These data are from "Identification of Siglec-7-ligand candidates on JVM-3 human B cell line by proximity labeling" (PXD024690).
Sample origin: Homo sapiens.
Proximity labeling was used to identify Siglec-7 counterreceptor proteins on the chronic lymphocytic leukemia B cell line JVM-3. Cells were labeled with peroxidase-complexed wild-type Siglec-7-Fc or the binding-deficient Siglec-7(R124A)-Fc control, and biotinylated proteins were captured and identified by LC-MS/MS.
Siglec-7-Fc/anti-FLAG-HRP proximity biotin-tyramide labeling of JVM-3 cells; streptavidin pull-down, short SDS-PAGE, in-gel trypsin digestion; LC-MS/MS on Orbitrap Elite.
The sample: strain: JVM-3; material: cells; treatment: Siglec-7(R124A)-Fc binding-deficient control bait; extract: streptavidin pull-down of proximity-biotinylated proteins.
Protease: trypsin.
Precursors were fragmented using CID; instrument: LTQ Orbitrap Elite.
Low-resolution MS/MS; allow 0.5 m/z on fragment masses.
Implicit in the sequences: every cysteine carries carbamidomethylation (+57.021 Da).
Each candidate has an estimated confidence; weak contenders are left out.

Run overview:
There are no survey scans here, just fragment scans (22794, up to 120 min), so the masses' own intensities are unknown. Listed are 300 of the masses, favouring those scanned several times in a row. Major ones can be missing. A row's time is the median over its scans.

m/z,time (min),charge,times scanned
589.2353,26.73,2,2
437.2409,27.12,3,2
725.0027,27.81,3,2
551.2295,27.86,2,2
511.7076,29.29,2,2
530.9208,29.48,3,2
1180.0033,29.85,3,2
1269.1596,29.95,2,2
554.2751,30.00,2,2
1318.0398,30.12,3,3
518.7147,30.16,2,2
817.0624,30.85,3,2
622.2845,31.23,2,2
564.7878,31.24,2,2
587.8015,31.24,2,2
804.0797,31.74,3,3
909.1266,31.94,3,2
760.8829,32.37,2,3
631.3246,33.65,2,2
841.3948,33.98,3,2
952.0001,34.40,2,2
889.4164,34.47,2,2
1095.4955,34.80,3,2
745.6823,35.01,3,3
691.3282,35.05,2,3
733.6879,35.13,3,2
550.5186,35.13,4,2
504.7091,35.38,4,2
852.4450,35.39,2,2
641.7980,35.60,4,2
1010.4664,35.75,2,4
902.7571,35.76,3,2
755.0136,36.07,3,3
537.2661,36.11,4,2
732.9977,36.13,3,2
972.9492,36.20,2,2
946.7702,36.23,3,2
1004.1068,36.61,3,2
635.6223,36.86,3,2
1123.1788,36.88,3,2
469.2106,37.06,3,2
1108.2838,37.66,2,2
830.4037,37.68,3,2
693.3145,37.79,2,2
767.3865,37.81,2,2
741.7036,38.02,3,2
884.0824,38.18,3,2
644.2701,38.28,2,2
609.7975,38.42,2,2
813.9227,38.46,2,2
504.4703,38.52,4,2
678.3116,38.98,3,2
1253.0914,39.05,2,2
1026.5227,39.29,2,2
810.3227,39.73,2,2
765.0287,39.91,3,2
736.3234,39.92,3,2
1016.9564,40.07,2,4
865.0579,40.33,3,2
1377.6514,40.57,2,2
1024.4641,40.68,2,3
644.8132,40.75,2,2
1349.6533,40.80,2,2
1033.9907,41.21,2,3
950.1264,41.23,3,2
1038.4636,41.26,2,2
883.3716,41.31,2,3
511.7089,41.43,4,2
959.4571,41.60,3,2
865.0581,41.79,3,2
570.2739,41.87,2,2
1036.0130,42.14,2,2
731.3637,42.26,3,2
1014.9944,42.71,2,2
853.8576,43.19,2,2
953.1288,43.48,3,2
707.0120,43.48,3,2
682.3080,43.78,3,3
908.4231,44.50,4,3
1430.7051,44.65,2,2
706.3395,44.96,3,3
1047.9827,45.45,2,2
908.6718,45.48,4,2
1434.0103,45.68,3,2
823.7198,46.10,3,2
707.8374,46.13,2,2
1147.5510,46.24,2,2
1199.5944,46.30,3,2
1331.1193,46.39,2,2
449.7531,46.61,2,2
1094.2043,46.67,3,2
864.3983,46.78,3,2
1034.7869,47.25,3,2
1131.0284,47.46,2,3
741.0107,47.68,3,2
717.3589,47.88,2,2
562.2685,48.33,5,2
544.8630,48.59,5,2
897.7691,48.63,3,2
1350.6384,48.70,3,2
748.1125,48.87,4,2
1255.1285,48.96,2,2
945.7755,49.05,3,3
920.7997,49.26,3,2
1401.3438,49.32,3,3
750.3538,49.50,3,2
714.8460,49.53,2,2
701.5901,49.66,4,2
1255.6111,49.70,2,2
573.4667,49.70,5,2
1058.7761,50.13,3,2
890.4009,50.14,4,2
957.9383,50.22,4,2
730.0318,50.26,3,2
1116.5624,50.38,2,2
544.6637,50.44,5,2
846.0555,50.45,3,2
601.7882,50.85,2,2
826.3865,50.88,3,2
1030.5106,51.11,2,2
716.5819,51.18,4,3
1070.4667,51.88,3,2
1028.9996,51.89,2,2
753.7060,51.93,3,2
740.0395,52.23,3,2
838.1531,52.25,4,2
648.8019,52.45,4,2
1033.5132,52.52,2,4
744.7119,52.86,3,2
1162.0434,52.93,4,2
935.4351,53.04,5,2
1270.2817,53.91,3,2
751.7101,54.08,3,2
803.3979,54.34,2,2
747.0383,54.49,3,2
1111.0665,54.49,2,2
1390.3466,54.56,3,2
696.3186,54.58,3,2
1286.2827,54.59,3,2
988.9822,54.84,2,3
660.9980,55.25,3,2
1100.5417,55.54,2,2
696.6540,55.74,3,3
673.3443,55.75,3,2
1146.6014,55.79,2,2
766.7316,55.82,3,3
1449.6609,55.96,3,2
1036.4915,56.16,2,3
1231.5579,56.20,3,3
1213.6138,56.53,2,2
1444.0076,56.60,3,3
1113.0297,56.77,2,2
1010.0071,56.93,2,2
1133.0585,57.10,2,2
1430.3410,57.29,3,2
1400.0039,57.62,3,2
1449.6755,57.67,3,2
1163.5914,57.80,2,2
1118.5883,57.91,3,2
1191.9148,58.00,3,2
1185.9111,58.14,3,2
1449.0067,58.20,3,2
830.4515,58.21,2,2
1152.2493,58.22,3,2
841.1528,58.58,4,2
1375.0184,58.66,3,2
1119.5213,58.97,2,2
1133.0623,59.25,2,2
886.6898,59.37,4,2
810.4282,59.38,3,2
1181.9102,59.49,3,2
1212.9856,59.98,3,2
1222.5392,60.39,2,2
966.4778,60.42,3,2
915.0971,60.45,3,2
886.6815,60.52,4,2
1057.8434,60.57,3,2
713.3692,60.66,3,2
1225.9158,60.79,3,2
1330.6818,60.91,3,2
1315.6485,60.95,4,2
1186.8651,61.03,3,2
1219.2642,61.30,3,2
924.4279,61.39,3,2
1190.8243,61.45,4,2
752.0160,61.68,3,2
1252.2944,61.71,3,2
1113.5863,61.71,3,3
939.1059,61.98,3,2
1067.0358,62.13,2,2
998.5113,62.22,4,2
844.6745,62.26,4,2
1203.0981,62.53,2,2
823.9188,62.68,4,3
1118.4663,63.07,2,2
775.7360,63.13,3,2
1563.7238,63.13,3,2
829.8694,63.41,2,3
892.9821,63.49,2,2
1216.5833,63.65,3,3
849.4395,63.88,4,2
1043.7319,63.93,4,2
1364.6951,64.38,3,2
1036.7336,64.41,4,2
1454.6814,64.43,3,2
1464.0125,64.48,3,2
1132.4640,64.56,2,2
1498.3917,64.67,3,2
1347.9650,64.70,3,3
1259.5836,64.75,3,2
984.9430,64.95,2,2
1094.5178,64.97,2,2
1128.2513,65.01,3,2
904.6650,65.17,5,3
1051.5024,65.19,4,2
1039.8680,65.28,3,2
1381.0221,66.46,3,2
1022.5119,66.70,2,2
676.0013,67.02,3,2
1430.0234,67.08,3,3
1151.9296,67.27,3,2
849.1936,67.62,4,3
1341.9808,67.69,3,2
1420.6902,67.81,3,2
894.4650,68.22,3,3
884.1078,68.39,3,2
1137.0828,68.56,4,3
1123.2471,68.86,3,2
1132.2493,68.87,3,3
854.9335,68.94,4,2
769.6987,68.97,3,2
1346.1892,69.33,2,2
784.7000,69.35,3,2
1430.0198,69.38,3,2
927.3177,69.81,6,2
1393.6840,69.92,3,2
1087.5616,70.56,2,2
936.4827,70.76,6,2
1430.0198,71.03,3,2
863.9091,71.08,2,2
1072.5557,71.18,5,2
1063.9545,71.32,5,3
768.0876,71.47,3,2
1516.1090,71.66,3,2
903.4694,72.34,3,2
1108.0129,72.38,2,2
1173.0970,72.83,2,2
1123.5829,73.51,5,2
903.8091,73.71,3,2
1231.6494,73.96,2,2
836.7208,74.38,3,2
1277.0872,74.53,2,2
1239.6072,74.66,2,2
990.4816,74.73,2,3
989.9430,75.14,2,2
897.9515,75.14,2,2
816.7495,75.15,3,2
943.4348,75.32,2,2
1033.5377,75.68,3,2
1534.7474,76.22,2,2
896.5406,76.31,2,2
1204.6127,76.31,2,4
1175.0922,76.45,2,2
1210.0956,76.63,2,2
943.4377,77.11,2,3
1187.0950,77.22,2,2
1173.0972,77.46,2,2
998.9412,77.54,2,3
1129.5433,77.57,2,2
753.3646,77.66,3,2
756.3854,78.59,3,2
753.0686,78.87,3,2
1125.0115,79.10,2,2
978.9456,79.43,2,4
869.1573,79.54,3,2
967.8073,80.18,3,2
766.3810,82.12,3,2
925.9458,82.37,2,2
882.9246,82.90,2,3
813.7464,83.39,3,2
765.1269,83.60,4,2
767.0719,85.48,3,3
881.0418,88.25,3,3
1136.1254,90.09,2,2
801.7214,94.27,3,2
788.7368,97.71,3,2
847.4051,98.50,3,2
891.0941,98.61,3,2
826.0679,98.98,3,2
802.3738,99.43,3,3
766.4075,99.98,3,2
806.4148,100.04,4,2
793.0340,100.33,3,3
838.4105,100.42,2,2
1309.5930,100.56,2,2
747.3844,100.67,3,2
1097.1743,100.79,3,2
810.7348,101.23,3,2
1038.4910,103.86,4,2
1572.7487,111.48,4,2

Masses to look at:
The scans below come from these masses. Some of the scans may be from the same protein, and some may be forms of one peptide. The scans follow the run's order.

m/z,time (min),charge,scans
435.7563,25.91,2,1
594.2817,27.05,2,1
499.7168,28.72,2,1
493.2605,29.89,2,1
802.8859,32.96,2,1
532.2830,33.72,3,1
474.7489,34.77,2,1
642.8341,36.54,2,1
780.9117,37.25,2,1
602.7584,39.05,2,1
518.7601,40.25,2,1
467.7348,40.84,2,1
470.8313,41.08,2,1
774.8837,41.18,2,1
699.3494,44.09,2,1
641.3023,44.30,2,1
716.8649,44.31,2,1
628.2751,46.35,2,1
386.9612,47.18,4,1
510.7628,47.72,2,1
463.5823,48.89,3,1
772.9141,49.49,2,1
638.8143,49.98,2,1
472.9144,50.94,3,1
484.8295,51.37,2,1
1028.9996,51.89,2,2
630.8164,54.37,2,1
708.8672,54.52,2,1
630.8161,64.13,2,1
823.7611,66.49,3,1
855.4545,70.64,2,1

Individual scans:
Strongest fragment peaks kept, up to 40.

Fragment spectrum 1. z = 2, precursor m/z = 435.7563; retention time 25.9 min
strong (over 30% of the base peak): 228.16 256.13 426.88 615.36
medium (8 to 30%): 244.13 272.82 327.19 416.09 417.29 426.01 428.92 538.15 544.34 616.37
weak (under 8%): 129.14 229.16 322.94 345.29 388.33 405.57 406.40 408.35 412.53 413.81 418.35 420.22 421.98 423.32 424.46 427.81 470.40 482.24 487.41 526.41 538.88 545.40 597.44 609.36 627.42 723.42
Peak annotations: y2 +PK = 244.13; y3 +T = 345.29; y4 +A = 416.09; y5 +A = 487.41; y6 +G = 544.34; y6^2 = 272.82; y7 +A = 615.36; b2 +(+27.99)-KV = 256.13; b3 +A = 327.19; b7 = 627.42; b7-H2O = 609.36; a2 = 228.16; p-H2O^2 = 426.88; y6+i = 545.40; y7+i = 616.37
Peptide candidates: {"(+27.99)-KVAGAATPK": "40%", "K(+27.99)VAGAATPK": "35%"}
Protein: Histone H1.3 (H1-3, P16402), if the peptide is right

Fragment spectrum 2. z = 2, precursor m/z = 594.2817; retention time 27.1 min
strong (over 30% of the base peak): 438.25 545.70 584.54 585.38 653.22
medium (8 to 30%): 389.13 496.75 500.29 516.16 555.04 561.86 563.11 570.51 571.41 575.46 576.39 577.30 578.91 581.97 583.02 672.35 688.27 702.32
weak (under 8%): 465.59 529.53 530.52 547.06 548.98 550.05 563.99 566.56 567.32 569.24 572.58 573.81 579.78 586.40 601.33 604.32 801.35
Peak annotations: y5 = 500.29; y6 +T = 601.33; y7 +A = 672.35; y8 +E = 801.35; b5 = 516.16; b7 +AT = 688.27; b6-H2O = 569.24; p-H2O^2 = 585.38
Peptide candidates: {"(+27.99)-TEGAEATPGAQK": "75%", "T(+27.99)EGAEATPGAQK": "10%"}
Protein: Gamma-interferon-inducible protein 16 (IFI16, Q16666)

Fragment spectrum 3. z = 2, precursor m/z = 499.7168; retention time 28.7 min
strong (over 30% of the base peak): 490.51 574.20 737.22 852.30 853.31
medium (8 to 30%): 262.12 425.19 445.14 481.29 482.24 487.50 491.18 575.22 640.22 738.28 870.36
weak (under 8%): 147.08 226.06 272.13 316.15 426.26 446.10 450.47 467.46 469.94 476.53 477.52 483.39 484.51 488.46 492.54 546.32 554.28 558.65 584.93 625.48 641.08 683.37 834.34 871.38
Peak annotations: y1 +K = 147.08; y2 +D = 262.12; y3 +Y = 425.19; y4 +E = 554.28; y5 +E = 683.37; b2 +(+27.99)-MR = 316.15; b3 +E = 445.14; b4 +E = 574.20; b5 +Y = 737.22; b6 +D = 852.30; b6-H2O = 834.34; p-H2O^2 = 490.51; y3+i = 426.26; b3+i = 446.10; b4+i = 575.22; b5+i = 738.28; b6+i = 853.31
Peptide candidates: {"(+27.99)-MREEYDK": "85%"}
Protein: Gamma-interferon-inducible protein 16 (IFI16, Q16666)

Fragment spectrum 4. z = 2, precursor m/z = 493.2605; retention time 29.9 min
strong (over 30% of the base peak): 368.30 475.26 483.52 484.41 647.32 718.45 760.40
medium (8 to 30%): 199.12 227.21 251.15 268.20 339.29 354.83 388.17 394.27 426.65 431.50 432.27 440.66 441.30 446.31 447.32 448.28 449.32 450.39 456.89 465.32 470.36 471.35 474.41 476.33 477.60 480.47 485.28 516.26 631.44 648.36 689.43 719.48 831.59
Peak annotations: y4 = 388.17; y5 +Q = 516.26; y6 +M = 647.32; y7 +A = 718.45; y8 +I = 831.59; b3 +GPI = 268.20; b4 +A = 339.29; b5 +M = 470.36; y2-NH3 = 227.21; p-H2O^2 = 484.41; y6+i = 648.36; y7+i = 719.48
Peptide candidates: {"GPIAMQSGPK": "99%"}
Protein: B-lymphocyte antigen CD20 (MS4A1, P11836)

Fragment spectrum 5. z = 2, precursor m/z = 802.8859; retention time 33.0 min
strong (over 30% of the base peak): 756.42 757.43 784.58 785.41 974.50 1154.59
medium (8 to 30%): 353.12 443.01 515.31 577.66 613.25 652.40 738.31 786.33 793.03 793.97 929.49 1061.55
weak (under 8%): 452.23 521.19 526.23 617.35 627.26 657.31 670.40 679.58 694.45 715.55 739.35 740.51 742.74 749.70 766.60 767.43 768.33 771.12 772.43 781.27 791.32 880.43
Peak annotations: y5 = 521.19; y10 = 974.50; y11 +S = 1061.55; y13^2 +AT = 617.35; b4 = 443.01; b5-H2O = 526.23; b6-H2O = 613.25; b8-H2O = 781.27
Peptide candidates: {"(+27.99)-EVDATSPAPSTSSTVK": "30%"}
Protein: Gamma-interferon-inducible protein 16 (IFI16, Q16666), if the peptide is right

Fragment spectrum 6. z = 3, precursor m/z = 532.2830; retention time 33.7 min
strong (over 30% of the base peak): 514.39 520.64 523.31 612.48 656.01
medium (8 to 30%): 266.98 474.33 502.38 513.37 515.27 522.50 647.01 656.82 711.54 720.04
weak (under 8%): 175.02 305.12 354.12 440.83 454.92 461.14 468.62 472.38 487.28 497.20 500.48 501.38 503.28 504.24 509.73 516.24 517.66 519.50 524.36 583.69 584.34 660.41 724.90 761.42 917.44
Peak annotations: y1 +R = 175.02; y5 = 660.41; y6 +T = 761.42; y9^2 +GGQ = 502.38; y11^2 +GY = 612.48; y12^2 +S = 656.01; y13^2 +Q = 720.04; y2-NH3 = 305.12; y4-H2O = 514.39; y12-H2O^2 = 647.01; b9-H2O = 917.44; b10-H2O^2 = 523.31; y4^2 or b2-H2O = 266.98
Peptide candidates: {"(+27.99)-KQSGYGGQTKPIFR": "75%", "K(+27.99)QSGYGGQTKPIFR": "10%"}
Protein: Large ribosomal subunit protein eL42 (RPL36A, P83881) (or a close relative)

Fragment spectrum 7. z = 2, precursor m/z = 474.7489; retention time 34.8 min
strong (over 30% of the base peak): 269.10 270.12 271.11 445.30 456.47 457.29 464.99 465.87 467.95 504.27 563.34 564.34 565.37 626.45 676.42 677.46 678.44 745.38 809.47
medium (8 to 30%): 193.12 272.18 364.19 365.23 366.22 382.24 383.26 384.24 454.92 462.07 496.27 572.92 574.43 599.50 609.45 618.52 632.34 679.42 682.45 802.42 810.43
Peak annotations: y5 = 445.30; b4 = 504.27; b6 +AG = 632.34; b7 +L = 745.38; b8 +G = 802.42; p-H2O^2 = 465.87
Peptide candidates: {"(+27.99)-FRGDAGLGK": "50%"}
Protein: Gamma-interferon-inducible protein 16 (IFI16, Q16666), if the peptide is right

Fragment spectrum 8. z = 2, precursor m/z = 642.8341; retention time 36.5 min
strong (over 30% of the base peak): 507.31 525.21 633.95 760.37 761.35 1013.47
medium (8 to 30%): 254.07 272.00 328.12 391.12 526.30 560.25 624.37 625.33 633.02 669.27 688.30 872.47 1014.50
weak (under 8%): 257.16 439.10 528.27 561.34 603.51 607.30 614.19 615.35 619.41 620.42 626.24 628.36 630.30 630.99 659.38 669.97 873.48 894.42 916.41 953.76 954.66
Peak annotations: y3 +PFK = 391.12; y7 = 760.37; y9 +GV = 916.41; y10 +P = 1013.47; y10^2 = 507.31; b2 +(+27.99)-KD = 272.00; b5 +PGV = 525.21; b9 = 894.42; b2-H2O = 254.07; p-H2O^2 = 633.95; b5+i = 526.30; y7+i = 761.35; y10+i = 1014.50
Peptide candidates: {"(+27.99)-KDPGVPNSAPFK": "30%"}
Protein: Guanine nucleotide-binding protein-like 3 (GNL3, Q9BVP2), if the peptide is right

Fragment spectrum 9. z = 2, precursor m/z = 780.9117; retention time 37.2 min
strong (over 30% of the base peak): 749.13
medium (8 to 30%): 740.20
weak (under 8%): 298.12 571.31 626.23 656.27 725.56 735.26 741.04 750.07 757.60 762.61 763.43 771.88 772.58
Peak annotations: none made
Peptide candidates: not identified

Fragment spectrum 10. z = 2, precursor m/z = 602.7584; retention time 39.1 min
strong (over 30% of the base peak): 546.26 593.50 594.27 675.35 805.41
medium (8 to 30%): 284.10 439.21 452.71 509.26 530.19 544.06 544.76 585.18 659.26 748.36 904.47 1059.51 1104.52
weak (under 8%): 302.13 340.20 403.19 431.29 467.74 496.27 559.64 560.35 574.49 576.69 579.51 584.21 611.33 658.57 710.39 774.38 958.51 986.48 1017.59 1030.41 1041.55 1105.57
Peak annotations: y4 = 546.26; y5 +E = 675.35; y6 +V = 774.38; y7^2 +C = 467.74; b4 = 530.19; b5 +E = 659.26; b8 +PNC = 1030.41; a3 = 403.19; p-H2O^2 = 593.50
Peptide candidates: {"(+27.99)-LECVEPNCR": "90%"}
Protein: Large ribosomal subunit protein eL42 (RPL36A, P83881) (or a close relative)

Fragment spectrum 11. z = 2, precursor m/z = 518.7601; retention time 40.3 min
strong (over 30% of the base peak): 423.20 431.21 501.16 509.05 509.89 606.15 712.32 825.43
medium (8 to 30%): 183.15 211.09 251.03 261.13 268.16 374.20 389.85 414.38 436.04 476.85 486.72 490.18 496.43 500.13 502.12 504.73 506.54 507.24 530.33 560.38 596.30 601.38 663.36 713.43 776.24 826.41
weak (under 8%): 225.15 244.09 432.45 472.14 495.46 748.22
Peak annotations: y3 +LNK = 374.20; y4 +G = 431.21; y5 +V = 530.33; y6 +A = 601.38; y8^2 +PM(+15.99) = 423.20; b3 +(+27.99)-YPM(+15.99) = 436.04; b4 +A = 507.24; b5 +V = 606.15; b6 +G = 663.36; b7 +L = 776.24; y2-NH3 = 244.09; y2 or a2 = 261.13; p-H2O^2 = 509.89
Peptide candidates: {"(+27.99)-YPM(+15.99)AVGLNK": "90%"}
Protein: Large ribosomal subunit protein eL36 (RPL36, Q9Y3U8)

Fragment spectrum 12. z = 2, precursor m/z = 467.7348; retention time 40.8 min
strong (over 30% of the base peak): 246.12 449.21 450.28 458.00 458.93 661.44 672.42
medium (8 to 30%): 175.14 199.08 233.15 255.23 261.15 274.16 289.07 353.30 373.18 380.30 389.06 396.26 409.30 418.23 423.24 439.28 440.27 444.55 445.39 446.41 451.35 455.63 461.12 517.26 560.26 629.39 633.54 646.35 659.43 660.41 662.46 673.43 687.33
Peak annotations: y3 +RDK = 418.23; y5 +S(+27.99)K = 661.44; y7^2 +ES = 439.28; b3 +GES = 274.16; b4 +S(+27.99) = 389.06; b5 +K = 517.26; a3 = 246.12; p-H2O^2 = 458.93; y5+i = 662.46
Peptide candidates: {"GESS(+27.99)KRDK": "50%", "(+27.99)-GESSKRDK": "25%", "GES(+27.99)SKRDK": "15%"}
Protein: FACT complex subunit SSRP1 (SSRP1, Q08945)

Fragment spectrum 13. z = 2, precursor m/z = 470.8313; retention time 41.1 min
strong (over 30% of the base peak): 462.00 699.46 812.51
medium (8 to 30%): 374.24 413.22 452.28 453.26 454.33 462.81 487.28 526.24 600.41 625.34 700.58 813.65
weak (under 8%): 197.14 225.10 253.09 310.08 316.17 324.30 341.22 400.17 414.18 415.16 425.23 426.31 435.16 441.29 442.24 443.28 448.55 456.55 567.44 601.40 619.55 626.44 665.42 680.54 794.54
Peak annotations: y3 +LNK = 374.24; y4 +I = 487.28; y5 +L = 600.41; y6 +V = 699.46; y7 +L = 812.51; b3 +KLV = 341.22; b5 +LI = 567.44; b6 +L = 680.54; b7 +N = 794.54; b2-NH3 = 225.10; b3-NH3 = 324.30; p-H2O^2 = 462.00; y5+i = 601.40; y6+i = 700.58; y7+i = 813.65
Peptide candidates: {"KLVLILNK": "99%"}
Protein: Guanine nucleotide-binding protein-like 3 (GNL3, Q9BVP2)

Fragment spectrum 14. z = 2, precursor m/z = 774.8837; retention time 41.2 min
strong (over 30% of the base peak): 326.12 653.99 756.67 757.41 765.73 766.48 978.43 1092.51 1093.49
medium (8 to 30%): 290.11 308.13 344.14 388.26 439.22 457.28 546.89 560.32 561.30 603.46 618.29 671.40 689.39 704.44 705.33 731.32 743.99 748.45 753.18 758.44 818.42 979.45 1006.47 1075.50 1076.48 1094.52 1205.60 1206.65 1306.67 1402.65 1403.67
Peak annotations: y3 +KLK = 388.26; y5 +GD = 560.32; y6 +E = 689.39; y7 +E = 818.42; y8 +C = 978.43; y9 +N = 1092.51; y9^2 = 546.89; y10 +I = 1205.60; y10^2 = 603.46; y11 +T = 1306.67; y11^2 = 653.99; y12^2 +T = 704.44; b3 +(+27.99)-LTT = 344.14; b4 +I = 457.28; b6 +NC = 731.32; b12 = 1402.65; y6-H2O = 671.40; y9-NH3 = 1075.50; b3-H2O = 326.12; b4-H2O = 439.22; p-H2O^2 = 765.73; y5+i = 561.30; y8+i = 979.45; y9-NH3+i = 1076.48; y9+i = 1093.49; y10+i = 1206.65; b12+i = 1403.67
Peptide candidates: {"(+27.99)-LTTINCEEGDKLK": "90%"}
Protein: Gamma-interferon-inducible protein 16 (IFI16, Q16666)

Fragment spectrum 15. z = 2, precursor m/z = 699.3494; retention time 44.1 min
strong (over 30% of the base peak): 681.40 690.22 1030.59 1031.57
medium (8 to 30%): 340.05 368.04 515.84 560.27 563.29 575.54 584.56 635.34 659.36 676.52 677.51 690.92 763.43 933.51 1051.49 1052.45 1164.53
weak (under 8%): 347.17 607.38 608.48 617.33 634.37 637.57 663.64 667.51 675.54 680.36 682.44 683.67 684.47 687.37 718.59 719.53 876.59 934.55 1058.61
Peak annotations: y3 +LSK = 347.17; y5 +TD = 563.29; y6 +I = 676.52; y7 +S = 763.43; y8 +I = 876.59; y9 +G = 933.51; y10 +P = 1030.59; y10^2 = 515.84; y11^2 +H = 584.56; b3 +(+27.99)-SDH = 368.04; b6 +PGI = 635.34; b10 = 1051.49; b11 +L = 1164.53; y6-NH3 = 659.36; y11-H2O^2 = 575.54; b6-H2O = 617.33; a3 = 340.05; a6 = 607.38; p-H2O^2 = 690.22; y6+i = 677.51; y9+i = 934.55; y10+i = 1031.57; b10+i = 1052.45
Peptide candidates: {"(+27.99)-SDHPGISITDLSK": "75%", "S(+27.99)DHPGISITDLSK": "15%"}
Protein: FACT complex subunit SSRP1 (SSRP1, Q08945)

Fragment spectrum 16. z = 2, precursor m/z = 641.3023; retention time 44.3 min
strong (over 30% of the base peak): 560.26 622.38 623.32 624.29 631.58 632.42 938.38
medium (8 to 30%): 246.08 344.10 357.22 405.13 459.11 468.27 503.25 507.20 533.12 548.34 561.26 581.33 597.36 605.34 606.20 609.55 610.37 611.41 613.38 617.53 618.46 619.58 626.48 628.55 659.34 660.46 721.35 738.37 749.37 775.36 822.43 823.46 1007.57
Peak annotations: y3 +DDR = 405.13; y4 +Q = 533.12; y6 +EI = 775.36; y7 +Y = 938.38; b3 +(+27.99)-TTI = 344.10; b4 +Y = 507.20; b6 +EI = 749.37; a6 = 721.35
Peptide candidates: {"(+27.99)-TTIYEIQDDR": "25%", "T(+27.99)TIYEIQDDR": "5%", "TT(+27.99)IYEIQDDR": "5%"}
Protein: Gamma-interferon-inducible protein 16 (IFI16, Q16666), if the peptide is right

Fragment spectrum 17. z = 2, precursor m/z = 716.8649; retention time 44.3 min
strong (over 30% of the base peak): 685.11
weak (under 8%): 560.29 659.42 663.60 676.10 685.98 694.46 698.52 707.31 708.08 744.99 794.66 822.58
Peak annotations: none made
Peptide candidates: unknown

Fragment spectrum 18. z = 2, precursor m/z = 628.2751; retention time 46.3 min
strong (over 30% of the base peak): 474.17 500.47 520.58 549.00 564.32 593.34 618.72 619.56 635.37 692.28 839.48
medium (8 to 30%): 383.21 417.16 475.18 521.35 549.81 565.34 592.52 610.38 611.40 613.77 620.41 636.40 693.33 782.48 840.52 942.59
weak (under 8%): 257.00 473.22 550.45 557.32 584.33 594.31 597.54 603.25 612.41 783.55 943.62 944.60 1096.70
Peak annotations: y4 = 564.32; y5 +A = 635.37; y6 +F = 782.48; y7 +G = 839.48; y8^2 +C = 500.47; b2 +(+27.99)-EV = 257.00; b3 +C = 417.16; b4 +G = 474.17; b6 +FA = 692.28; b5-H2O = 603.25; p-H2O^2 = 619.56; b4+i = 475.18; y4+i = 565.34; y5+i = 636.40; b6+i = 693.33; y6+i = 783.55; y7+i = 840.52
Peptide candidates: {"(+27.99)-EVCGFAPYER": "90%"}
Protein: Large ribosomal subunit protein eL36 (RPL36, Q9Y3U8)

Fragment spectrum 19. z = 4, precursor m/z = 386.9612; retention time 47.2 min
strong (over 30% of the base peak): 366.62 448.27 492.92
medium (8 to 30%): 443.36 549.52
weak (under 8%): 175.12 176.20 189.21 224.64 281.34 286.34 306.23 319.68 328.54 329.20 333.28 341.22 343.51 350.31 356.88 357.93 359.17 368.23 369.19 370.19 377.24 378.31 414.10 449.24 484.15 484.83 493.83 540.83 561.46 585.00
Peak annotations: y1 +R = 175.12; y2 +M = 306.23; y3 +A = 377.24; y4 +A = 448.27; y4^2 = 224.64; y5 +L = 561.46; y5^2 = 281.34; b7^2 = 443.36; b8^2 +V = 492.92; b9^2 +L = 549.52; b9^3 = 366.62; b10^2 +A = 585.00; y4+i = 449.24
Peptide candidates: {"KREELS(+27.99)NVLAAMR": "45%", "(+27.99)-KREELSNVLAAMR": "35%"}
Protein: Large ribosomal subunit protein eL36 (RPL36, Q9Y3U8)

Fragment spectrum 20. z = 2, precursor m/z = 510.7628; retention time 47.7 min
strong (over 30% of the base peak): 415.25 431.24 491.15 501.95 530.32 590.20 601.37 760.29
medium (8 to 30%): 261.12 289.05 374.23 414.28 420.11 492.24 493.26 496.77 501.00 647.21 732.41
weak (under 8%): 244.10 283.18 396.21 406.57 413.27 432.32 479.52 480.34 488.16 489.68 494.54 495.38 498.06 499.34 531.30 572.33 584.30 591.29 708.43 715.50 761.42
Against scan 11, this peptide measures about 15.99 Da lighter. Recurring here: scan 11's y3, y4, y5 and y6. Shifted by that mass: that scan's b3 to 420.11, b4 to 491.15, b5 to 590.20, b6 to 647.21, b7 to 760.29.
Peak annotations: y3 +LNK = 374.23; y4 +G = 431.24; y5 +V = 530.32; y6 +A = 601.37; y7 +M = 732.41; y8^2 +P = 415.25; b2 +(+27.99)-YP = 289.05; b3 +M = 420.11; b4 +A = 491.15; b5 +V = 590.20; b6 +G = 647.21; b7 +L = 760.29; y2-NH3 = 244.10; y4-NH3 = 414.28; y6-NH3 = 584.30; b5-H2O = 572.33; y2 or a2 = 261.12; p-H2O^2 = 501.95; y4+i = 432.32; b4+i = 492.24; y5+i = 531.30; b5+i = 591.29; b7+i = 761.42
Peptide candidates: {"(+27.99)-YPMAVGLNK": "90%"}
Protein: Large ribosomal subunit protein eL36 (RPL36, Q9Y3U8)

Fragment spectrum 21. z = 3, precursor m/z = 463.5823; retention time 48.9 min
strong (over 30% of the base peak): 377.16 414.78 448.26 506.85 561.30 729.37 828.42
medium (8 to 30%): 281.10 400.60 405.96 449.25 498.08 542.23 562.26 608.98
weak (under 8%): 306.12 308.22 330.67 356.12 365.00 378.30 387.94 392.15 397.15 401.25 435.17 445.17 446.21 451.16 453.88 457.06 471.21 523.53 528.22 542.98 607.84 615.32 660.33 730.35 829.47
Peak annotations: y2 +MR = 306.12; y3 +A = 377.16; y4 +A = 448.26; y5 +L = 561.30; y5^2 = 281.10; y6 +V = 660.33; y6^2 = 330.67; y7^2 +N = 387.94; b4 = 528.22; b5 +S = 615.32; b5^2 = 308.22; b6 +N = 729.37; b7 +V = 828.42; b7^2 = 414.78; b8^2 +L = 471.21; b9^2 +A = 506.85; b10^2 +A = 542.23; b3-H2O = 397.15; b7-H2O^2 = 405.96; b9-H2O^2 or b9-NH3^2 = 498.08; y3+i = 378.30; y4+i = 449.25; y5+i = 562.26; b6+i = 730.35; b7+i = 829.47
Peptide candidates: {"REELSNVLAAMR": "99%"}
Protein: Large ribosomal subunit protein eL36 (RPL36, Q9Y3U8)

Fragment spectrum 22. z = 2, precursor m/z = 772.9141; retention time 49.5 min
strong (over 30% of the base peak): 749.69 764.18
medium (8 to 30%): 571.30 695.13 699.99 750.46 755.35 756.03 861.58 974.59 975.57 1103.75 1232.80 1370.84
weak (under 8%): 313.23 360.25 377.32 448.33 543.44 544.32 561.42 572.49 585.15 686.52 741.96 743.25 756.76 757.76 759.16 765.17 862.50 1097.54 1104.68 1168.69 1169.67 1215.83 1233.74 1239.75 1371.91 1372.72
Relative to scan 21, the neutral mass is about 156.09 Da heavier. Recurring here: that scan's y3, y4 and y5.
Peak annotations: y3 +AMR = 377.32; y4 +A = 448.33; y5 +L = 561.42; y8 +SNV = 861.58; y9 +L = 974.59; y10 +E = 1103.75; y11 +E = 1232.80; y12^2 +R = 695.13; b2 +(+27.99)-KR = 313.23; b4 +EE = 571.30; b9 = 1097.54; b10 +A = 1168.69; b11 +A = 1239.75; b12 +M = 1370.84; y3-NH3 = 360.25; y11-NH3 = 1215.83; p-H2O^2 = 764.18; b4+i = 572.49; y8+i = 862.50; y9+i = 975.57; y10+i = 1104.68; b10+i = 1169.67; y11+i = 1233.74; b12+i = 1371.91
Peptide candidates: {"(+27.99)-KREELSNVLAAMR": "85%"}
Protein: Large ribosomal subunit protein eL36 (RPL36, Q9Y3U8)

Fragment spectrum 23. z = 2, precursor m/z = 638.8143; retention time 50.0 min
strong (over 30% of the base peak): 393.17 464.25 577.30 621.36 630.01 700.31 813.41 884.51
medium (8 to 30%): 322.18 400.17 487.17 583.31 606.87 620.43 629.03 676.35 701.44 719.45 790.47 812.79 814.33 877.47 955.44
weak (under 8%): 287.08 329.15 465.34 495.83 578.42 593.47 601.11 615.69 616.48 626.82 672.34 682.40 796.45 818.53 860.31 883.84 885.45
Peak annotations: y2 +M(+15.99)R = 322.18; y3 +A = 393.17; y4 +A = 464.25; y5 +L = 577.30; y6 +V = 676.35; y7 +N = 790.47; y8 +S = 877.47; y9^2 +L = 495.83; b2 +(+27.99)-EE = 287.08; b3 +L = 400.17; b4 +S = 487.17; b5 +N = 601.11; b6 +V = 700.31; b7 +L = 813.41; b8 +A = 884.51; b9 +A = 955.44; b5-H2O = 583.31; b6-H2O = 682.40; b7-NH3 = 796.45; a6 = 672.34; p-H2O^2 = 630.01; y4+i = 465.34; y5+i = 578.42; b6+i = 701.44; b7+i = 814.33; b8+i = 885.45
Peptide candidates: {"(+27.99)-EELSNVLAAM(+15.99)R": "90%"}
Protein: Large ribosomal subunit protein eL36 (RPL36, Q9Y3U8)

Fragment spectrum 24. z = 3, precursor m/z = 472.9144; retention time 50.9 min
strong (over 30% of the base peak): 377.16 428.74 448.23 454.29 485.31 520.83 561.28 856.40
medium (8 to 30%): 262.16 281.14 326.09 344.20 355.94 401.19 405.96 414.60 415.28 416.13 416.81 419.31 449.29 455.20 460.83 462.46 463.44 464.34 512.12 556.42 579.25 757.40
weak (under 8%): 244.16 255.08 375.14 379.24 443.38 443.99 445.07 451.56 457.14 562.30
Against scan 21, this peptide measures about 28.00 Da heavier. Recurring here: that scan's y3, y4, y5 and y5^2. Shifted by that mass, divided by the ion's charge: scan 21's b7 to 856.40, b7^2 to 428.74, b8^2 to 485.31, b9^2 to 520.83, b10^2 to 556.42.
Peak annotations: y3 +AMR = 377.16; y4 +A = 448.23; y5 +L = 561.28; y5^2 = 281.14; b3 +REE = 415.28; b7 = 856.40; b7^2 = 428.74; b8^2 +L = 485.31; b9^2 +A = 520.83; b10^2 +A = 556.42; b6 or y7-NH3 = 757.40; y4+i = 449.29; y5+i = 562.30
Peptide candidates: {"REELS(+27.99)NVLAAMR": "55%", "(+27.99)-REELSNVLAAMR": "20%"}
Protein: Large ribosomal subunit protein eL36 (RPL36, Q9Y3U8), if the peptide is right

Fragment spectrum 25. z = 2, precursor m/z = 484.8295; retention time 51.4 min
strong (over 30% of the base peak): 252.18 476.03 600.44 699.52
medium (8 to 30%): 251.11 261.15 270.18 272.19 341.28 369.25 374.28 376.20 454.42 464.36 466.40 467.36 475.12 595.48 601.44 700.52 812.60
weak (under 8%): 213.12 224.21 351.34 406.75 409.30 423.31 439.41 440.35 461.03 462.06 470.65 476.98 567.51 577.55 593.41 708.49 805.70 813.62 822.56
Relative to scan 13, the neutral mass is about 28.00 Da heavier. The peaks in common include scan 13's y3, y5, y6 and y7. Moved by the same mass: scan 13's b3 to 369.25, b5 to 595.48, b6 to 708.49, b7 to 822.56.
Peak annotations: y2 +NK = 261.15; y3 +L = 374.28; y5 +LI = 600.44; y6 +V = 699.52; y7 +L = 812.60; y7^2 = 406.75; b2 +(+27.99)-KL = 270.18; b3 +V = 369.25; b5 +LI = 595.48; b6 +L = 708.49; b7 +N = 822.56; b2-H2O = 252.18; b3-H2O = 351.34; b4-H2O = 464.36; b5-H2O = 577.55; a3 = 341.28; a5 = 567.51; p-H2O^2 = 476.03; y5+i = 601.44; y6+i = 700.52; y7+i = 813.62
Peptide candidates: {"(+27.99)-KLVLILNK": "85%"}
Protein: Guanine nucleotide-binding protein-like 3 (GNL3, Q9BVP2)

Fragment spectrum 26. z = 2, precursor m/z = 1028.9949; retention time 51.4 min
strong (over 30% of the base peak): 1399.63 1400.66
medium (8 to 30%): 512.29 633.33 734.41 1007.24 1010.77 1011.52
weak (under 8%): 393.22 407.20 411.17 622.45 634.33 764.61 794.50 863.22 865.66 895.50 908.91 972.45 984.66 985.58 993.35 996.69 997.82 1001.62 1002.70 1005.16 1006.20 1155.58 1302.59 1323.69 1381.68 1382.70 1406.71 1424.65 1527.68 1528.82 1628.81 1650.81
Peak annotations: y3 +MEK = 407.20; y5 +PE = 633.33; y6 +T = 734.41; y9 +EYE = 1155.58; y10 +F = 1302.59; y11 +P = 1399.63; y12 +K = 1527.68; y12^2 = 764.61; y13 +T = 1628.81; y14^2 +T = 865.66; y15^2 +S = 908.91; b11 = 1323.69; b12 +T = 1424.65; b14 +PE = 1650.81; y11-H2O = 1381.68; b4-H2O = 411.17; b5-H2O = 512.29; b12-H2O = 1406.71; y5+i = 634.33; y11+i = 1400.66; y12+i = 1528.82
Peptide candidates: {"(+27.99)-VLSTTKPFEYETPEMEK": "85%"}
Protein: Gamma-interferon-inducible protein 16 (IFI16, Q16666)

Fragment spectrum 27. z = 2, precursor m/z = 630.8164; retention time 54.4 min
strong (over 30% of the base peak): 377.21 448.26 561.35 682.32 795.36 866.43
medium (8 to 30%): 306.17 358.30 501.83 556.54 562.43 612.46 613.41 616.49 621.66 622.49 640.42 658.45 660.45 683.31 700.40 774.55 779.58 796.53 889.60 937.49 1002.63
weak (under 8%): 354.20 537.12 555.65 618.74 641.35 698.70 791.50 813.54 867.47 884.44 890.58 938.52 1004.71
Against scan 23, the neutral mass is about 16.00 Da lighter. Recurring here: that scan's b6, b7 and b8. Shifted by that mass: that scan's y2 to 306.17, y3 to 377.21, y4 to 448.26, y5 to 561.35, y6 to 660.45.
Peak annotations: y2 +MR = 306.17; y3 +A = 377.21; y4 +A = 448.26; y5 +L = 561.35; y6 +V = 660.45; y7 +N = 774.55; y8 +S(+27.99) = 889.60; y9 +L = 1002.63; y9^2 = 501.83; b6 = 700.40; b7 +L = 813.54; b8 +A = 884.44; b3-H2O = 354.20; b6-H2O = 682.32; b7-H2O = 795.36; b8-H2O = 866.43; b9-H2O = 937.49; y5+i = 562.43; b7-H2O+i = 796.53; y8+i = 890.58
Peptide candidates: {"EELS(+27.99)NVLAAMR": "90%"}
Protein: Large ribosomal subunit protein eL36 (RPL36, Q9Y3U8)

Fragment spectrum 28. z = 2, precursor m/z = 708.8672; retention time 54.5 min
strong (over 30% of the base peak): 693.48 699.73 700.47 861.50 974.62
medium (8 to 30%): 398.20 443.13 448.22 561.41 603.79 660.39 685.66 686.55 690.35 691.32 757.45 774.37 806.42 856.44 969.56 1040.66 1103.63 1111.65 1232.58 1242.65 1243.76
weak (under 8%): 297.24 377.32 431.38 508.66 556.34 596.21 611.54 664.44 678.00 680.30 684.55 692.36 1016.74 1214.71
Relative to scan 21, this peptide measures about 27.99 Da heavier. The peaks in common include scan 21's y3, y4, y5 and y6. Moved by the same mass: that scan's b4 to 556.34, b7 to 856.44.
Peak annotations: y3 +AMR = 377.32; y4 +A = 448.22; y5 +L = 561.41; y6 +V = 660.39; y7 +N = 774.37; y8 +S = 861.50; y9 +L = 974.62; y10 +E = 1103.63; y11 +E = 1232.58; b3 +(+27.99)-REE = 443.13; b4 +L = 556.34; b7 +SNV = 856.44; b8 +L = 969.56; b9 +A = 1040.66; b10 +A = 1111.65; b11 +M = 1242.65; b2-NH3 = 297.24; b6 or y7-NH3 = 757.45; p-H2O^2 = 699.73; b11+i = 1243.76
Peptide candidates: {"(+27.99)-REELSNVLAAMR": "85%"}
Protein: Large ribosomal subunit protein eL36 (RPL36, Q9Y3U8)

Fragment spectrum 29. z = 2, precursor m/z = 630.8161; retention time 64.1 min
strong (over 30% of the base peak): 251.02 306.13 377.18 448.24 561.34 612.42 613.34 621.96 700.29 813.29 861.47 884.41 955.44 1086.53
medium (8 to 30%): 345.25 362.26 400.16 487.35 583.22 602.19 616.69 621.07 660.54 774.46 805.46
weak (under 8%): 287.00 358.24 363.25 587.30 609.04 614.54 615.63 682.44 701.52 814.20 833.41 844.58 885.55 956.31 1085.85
Same precursor as scan 27, but 10 min later. A modification may sit on another residue here, which would move the fragments between the two sites. The peaks in common include scan 27's b7, b8, y2, y3, y4, y5, y6 and y7.
Peak annotations: y2 +MR = 306.13; y3 +A = 377.18; y4 +A = 448.24; y5 +L = 561.34; y6 +V = 660.54; y7 +N = 774.46; y8 +S = 861.47; b2 +(+27.99)-EE = 287.00; b3 +L = 400.16; b4 +S = 487.35; b6 +NV = 700.29; b7 +L = 813.29; b8 +A = 884.41; b9 +A = 955.44; b10 +M = 1086.53; y8-NH3 = 844.58; b5-H2O = 583.22; b6-H2O = 682.44; p-H2O^2 = 621.96; b7+i = 814.20; b8+i = 885.55; b9+i = 956.31
Peptide candidates: {"(+27.99)-EELSNVLAAMR": "90%"}
Protein: Large ribosomal subunit protein eL36 (RPL36, Q9Y3U8)

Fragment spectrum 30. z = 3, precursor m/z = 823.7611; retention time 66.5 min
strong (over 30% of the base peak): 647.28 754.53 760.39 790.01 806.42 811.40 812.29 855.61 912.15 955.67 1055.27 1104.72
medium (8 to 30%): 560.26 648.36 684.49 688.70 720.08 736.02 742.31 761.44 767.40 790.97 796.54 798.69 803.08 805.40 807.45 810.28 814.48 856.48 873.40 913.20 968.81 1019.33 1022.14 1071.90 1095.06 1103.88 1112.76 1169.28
Peak annotations: y5 = 560.26; y6 +S = 647.28; y7 +L = 760.39; y8 +I = 873.40; b8 = 811.40; b13^2 = 684.49; b14^2 +A = 720.08; b17^2 +SAI = 855.61; b18^2 +L = 912.15; b19^2 +S = 955.67; b21^2 +QA = 1055.27; b22^2 +D = 1112.76; b15-H2O^2 = 754.53; b16-H2O^2 = 790.01; y6+i = 648.36; y7+i = 761.44
Peptide candidates: {"(+27.99)-SPASIEVVKPMEAASAILSQADAR": "20%", "SPAS(+27.99)IEVVKPMEAASAILSQADAR": "10%", "S(+27.99)PASIEVVKPMEAASAILSQADAR": "5%"}
Protein: Guanine nucleotide-binding protein-like 3 (GNL3, Q9BVP2), if the peptide is right

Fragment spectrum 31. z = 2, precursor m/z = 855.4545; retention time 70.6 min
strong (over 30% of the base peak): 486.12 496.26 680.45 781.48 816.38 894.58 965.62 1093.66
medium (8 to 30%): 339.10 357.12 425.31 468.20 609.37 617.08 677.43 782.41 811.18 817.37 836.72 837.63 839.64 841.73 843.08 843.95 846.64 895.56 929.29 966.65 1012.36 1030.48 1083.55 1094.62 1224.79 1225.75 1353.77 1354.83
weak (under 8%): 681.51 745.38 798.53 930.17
Peak annotations: y3 +HLR = 425.31; y4 +A = 496.26; y5 +L = 609.37; y6 +A = 680.45; y7 +T = 781.48; y8 +I = 894.58; y9 +A = 965.62; y10 +Q = 1093.66; y11 +M = 1224.79; y12 +E = 1353.77; y12^2 = 677.43; b3 +(+27.99)-NTI = 357.12; b4 +E = 486.12; b6 +MQ = 745.38; b7 +A = 816.38; b9 +IT = 1030.48; b3-H2O = 339.10; b4-H2O = 468.20; b7-H2O = 798.53; b10-H2O = 1083.55; p-H2O^2 = 846.64; y6+i = 681.51; y7+i = 782.41; b7+i = 817.37; y8+i = 895.56; y9+i = 966.65; y10+i = 1094.62; y11+i = 1225.75; y12+i = 1354.83
Peptide candidates: {"(+27.99)-NTIEMQAITALAHLR": "80%", "NT(+27.99)IEMQAITALAHLR": "5%"}
Protein: GTP-binding protein 4 (GTPBP4, Q9BZE4)

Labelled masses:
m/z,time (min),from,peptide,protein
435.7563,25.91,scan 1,(+27.99)-KVAGAATPK (only a guess),"H1-3, if the peptide is right"
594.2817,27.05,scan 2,(+27.99)-TEGAEATPGAQK (site uncertain),IFI16
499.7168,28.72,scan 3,(+27.99)-MREEYDK,IFI16
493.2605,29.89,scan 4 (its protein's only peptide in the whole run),GPIAMQSGPK,MS4A1 (rests on one peptide)
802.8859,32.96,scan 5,(+27.99)-EVDATSPAPSTSSTVK (only a guess),"IFI16, if the peptide is right"
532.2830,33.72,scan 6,(+27.99)-KQSGYGGQTKPIFR (site uncertain),RPL36A (or a close relative)
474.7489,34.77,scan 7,(+27.99)-FRGDAGLGK (uncertain),"IFI16, if the peptide is right"
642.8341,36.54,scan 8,(+27.99)-KDPGVPNSAPFK (only a guess),"GNL3, if the peptide is right"
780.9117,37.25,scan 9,unlabelled,-
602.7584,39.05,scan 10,(+27.99)-LECVEPNCR,RPL36A (or a close relative)
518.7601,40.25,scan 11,(+27.99)-YPM(+15.99)AVGLNK,RPL36
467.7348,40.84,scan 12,GESS(+27.99)KRDK (site uncertain),SSRP1
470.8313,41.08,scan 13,KLVLILNK,GNL3
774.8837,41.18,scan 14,(+27.99)-LTTINCEEGDKLK,IFI16
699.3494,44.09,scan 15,(+27.99)-SDHPGISITDLSK (site uncertain),SSRP1
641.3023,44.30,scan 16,(+27.99)-TTIYEIQDDR (only a guess),"IFI16, if the peptide is right"
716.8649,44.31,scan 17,unlabelled,-
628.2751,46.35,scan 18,(+27.99)-EVCGFAPYER,RPL36
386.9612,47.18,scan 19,KREELS(+27.99)NVLAAMR (site uncertain),RPL36
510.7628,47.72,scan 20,(+27.99)-YPMAVGLNK,RPL36
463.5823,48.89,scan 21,REELSNVLAAMR,RPL36
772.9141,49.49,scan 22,(+27.99)-KREELSNVLAAMR,RPL36
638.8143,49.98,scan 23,(+27.99)-EELSNVLAAM(+15.99)R,RPL36
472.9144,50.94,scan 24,REELS(+27.99)NVLAAMR (uncertain),"RPL36, if the peptide is right"
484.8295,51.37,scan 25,(+27.99)-KLVLILNK,GNL3
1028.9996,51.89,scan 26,(+27.99)-VLSTTKPFEYETPEMEK,IFI16
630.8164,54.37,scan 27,EELS(+27.99)NVLAAMR,RPL36
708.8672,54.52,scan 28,(+27.99)-REELSNVLAAMR,RPL36
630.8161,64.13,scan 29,(+27.99)-EELSNVLAAMR,RPL36
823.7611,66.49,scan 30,(+27.99)-SPASIEVVKPMEAASAILSQADAR (only a guess),"GNL3, if the peptide is right"
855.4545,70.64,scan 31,(+27.99)-NTIEMQAITALAHLR (site uncertain),GTPBP4

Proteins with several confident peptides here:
- Scans 2, 3, 14 and 26: 4 peptides of Gamma-interferon-inducible protein 16 (IFI16, Q16666). These scans cover residues 39-45, 117-128, 209-225 and 722-734 of its 785 residues. Scans 5, 7 and 16 may belong here too.
- Scans 6 and 10: 2 peptides of Large ribosomal subunit protein eL42 (RPL36A, P83881). These scans cover residues 44-57 and 70-78 of its 106 residues. Each could also come from a close relative.
- Scans 11, 18, 19, 20, 21, 22, 23, 27, 28 and 29: 5 peptides of Large ribosomal subunit protein eL36 (RPL36, Q9Y3U8). These scans cover residues 5-13, 46-55 and 86-98 of its 105 residues. Scan 24 may belong here too.
- Scans 12 and 15: 2 peptides of FACT complex subunit SSRP1 (SSRP1, Q08945). These scans cover residues 567-579 and 619-626 of its 709 residues.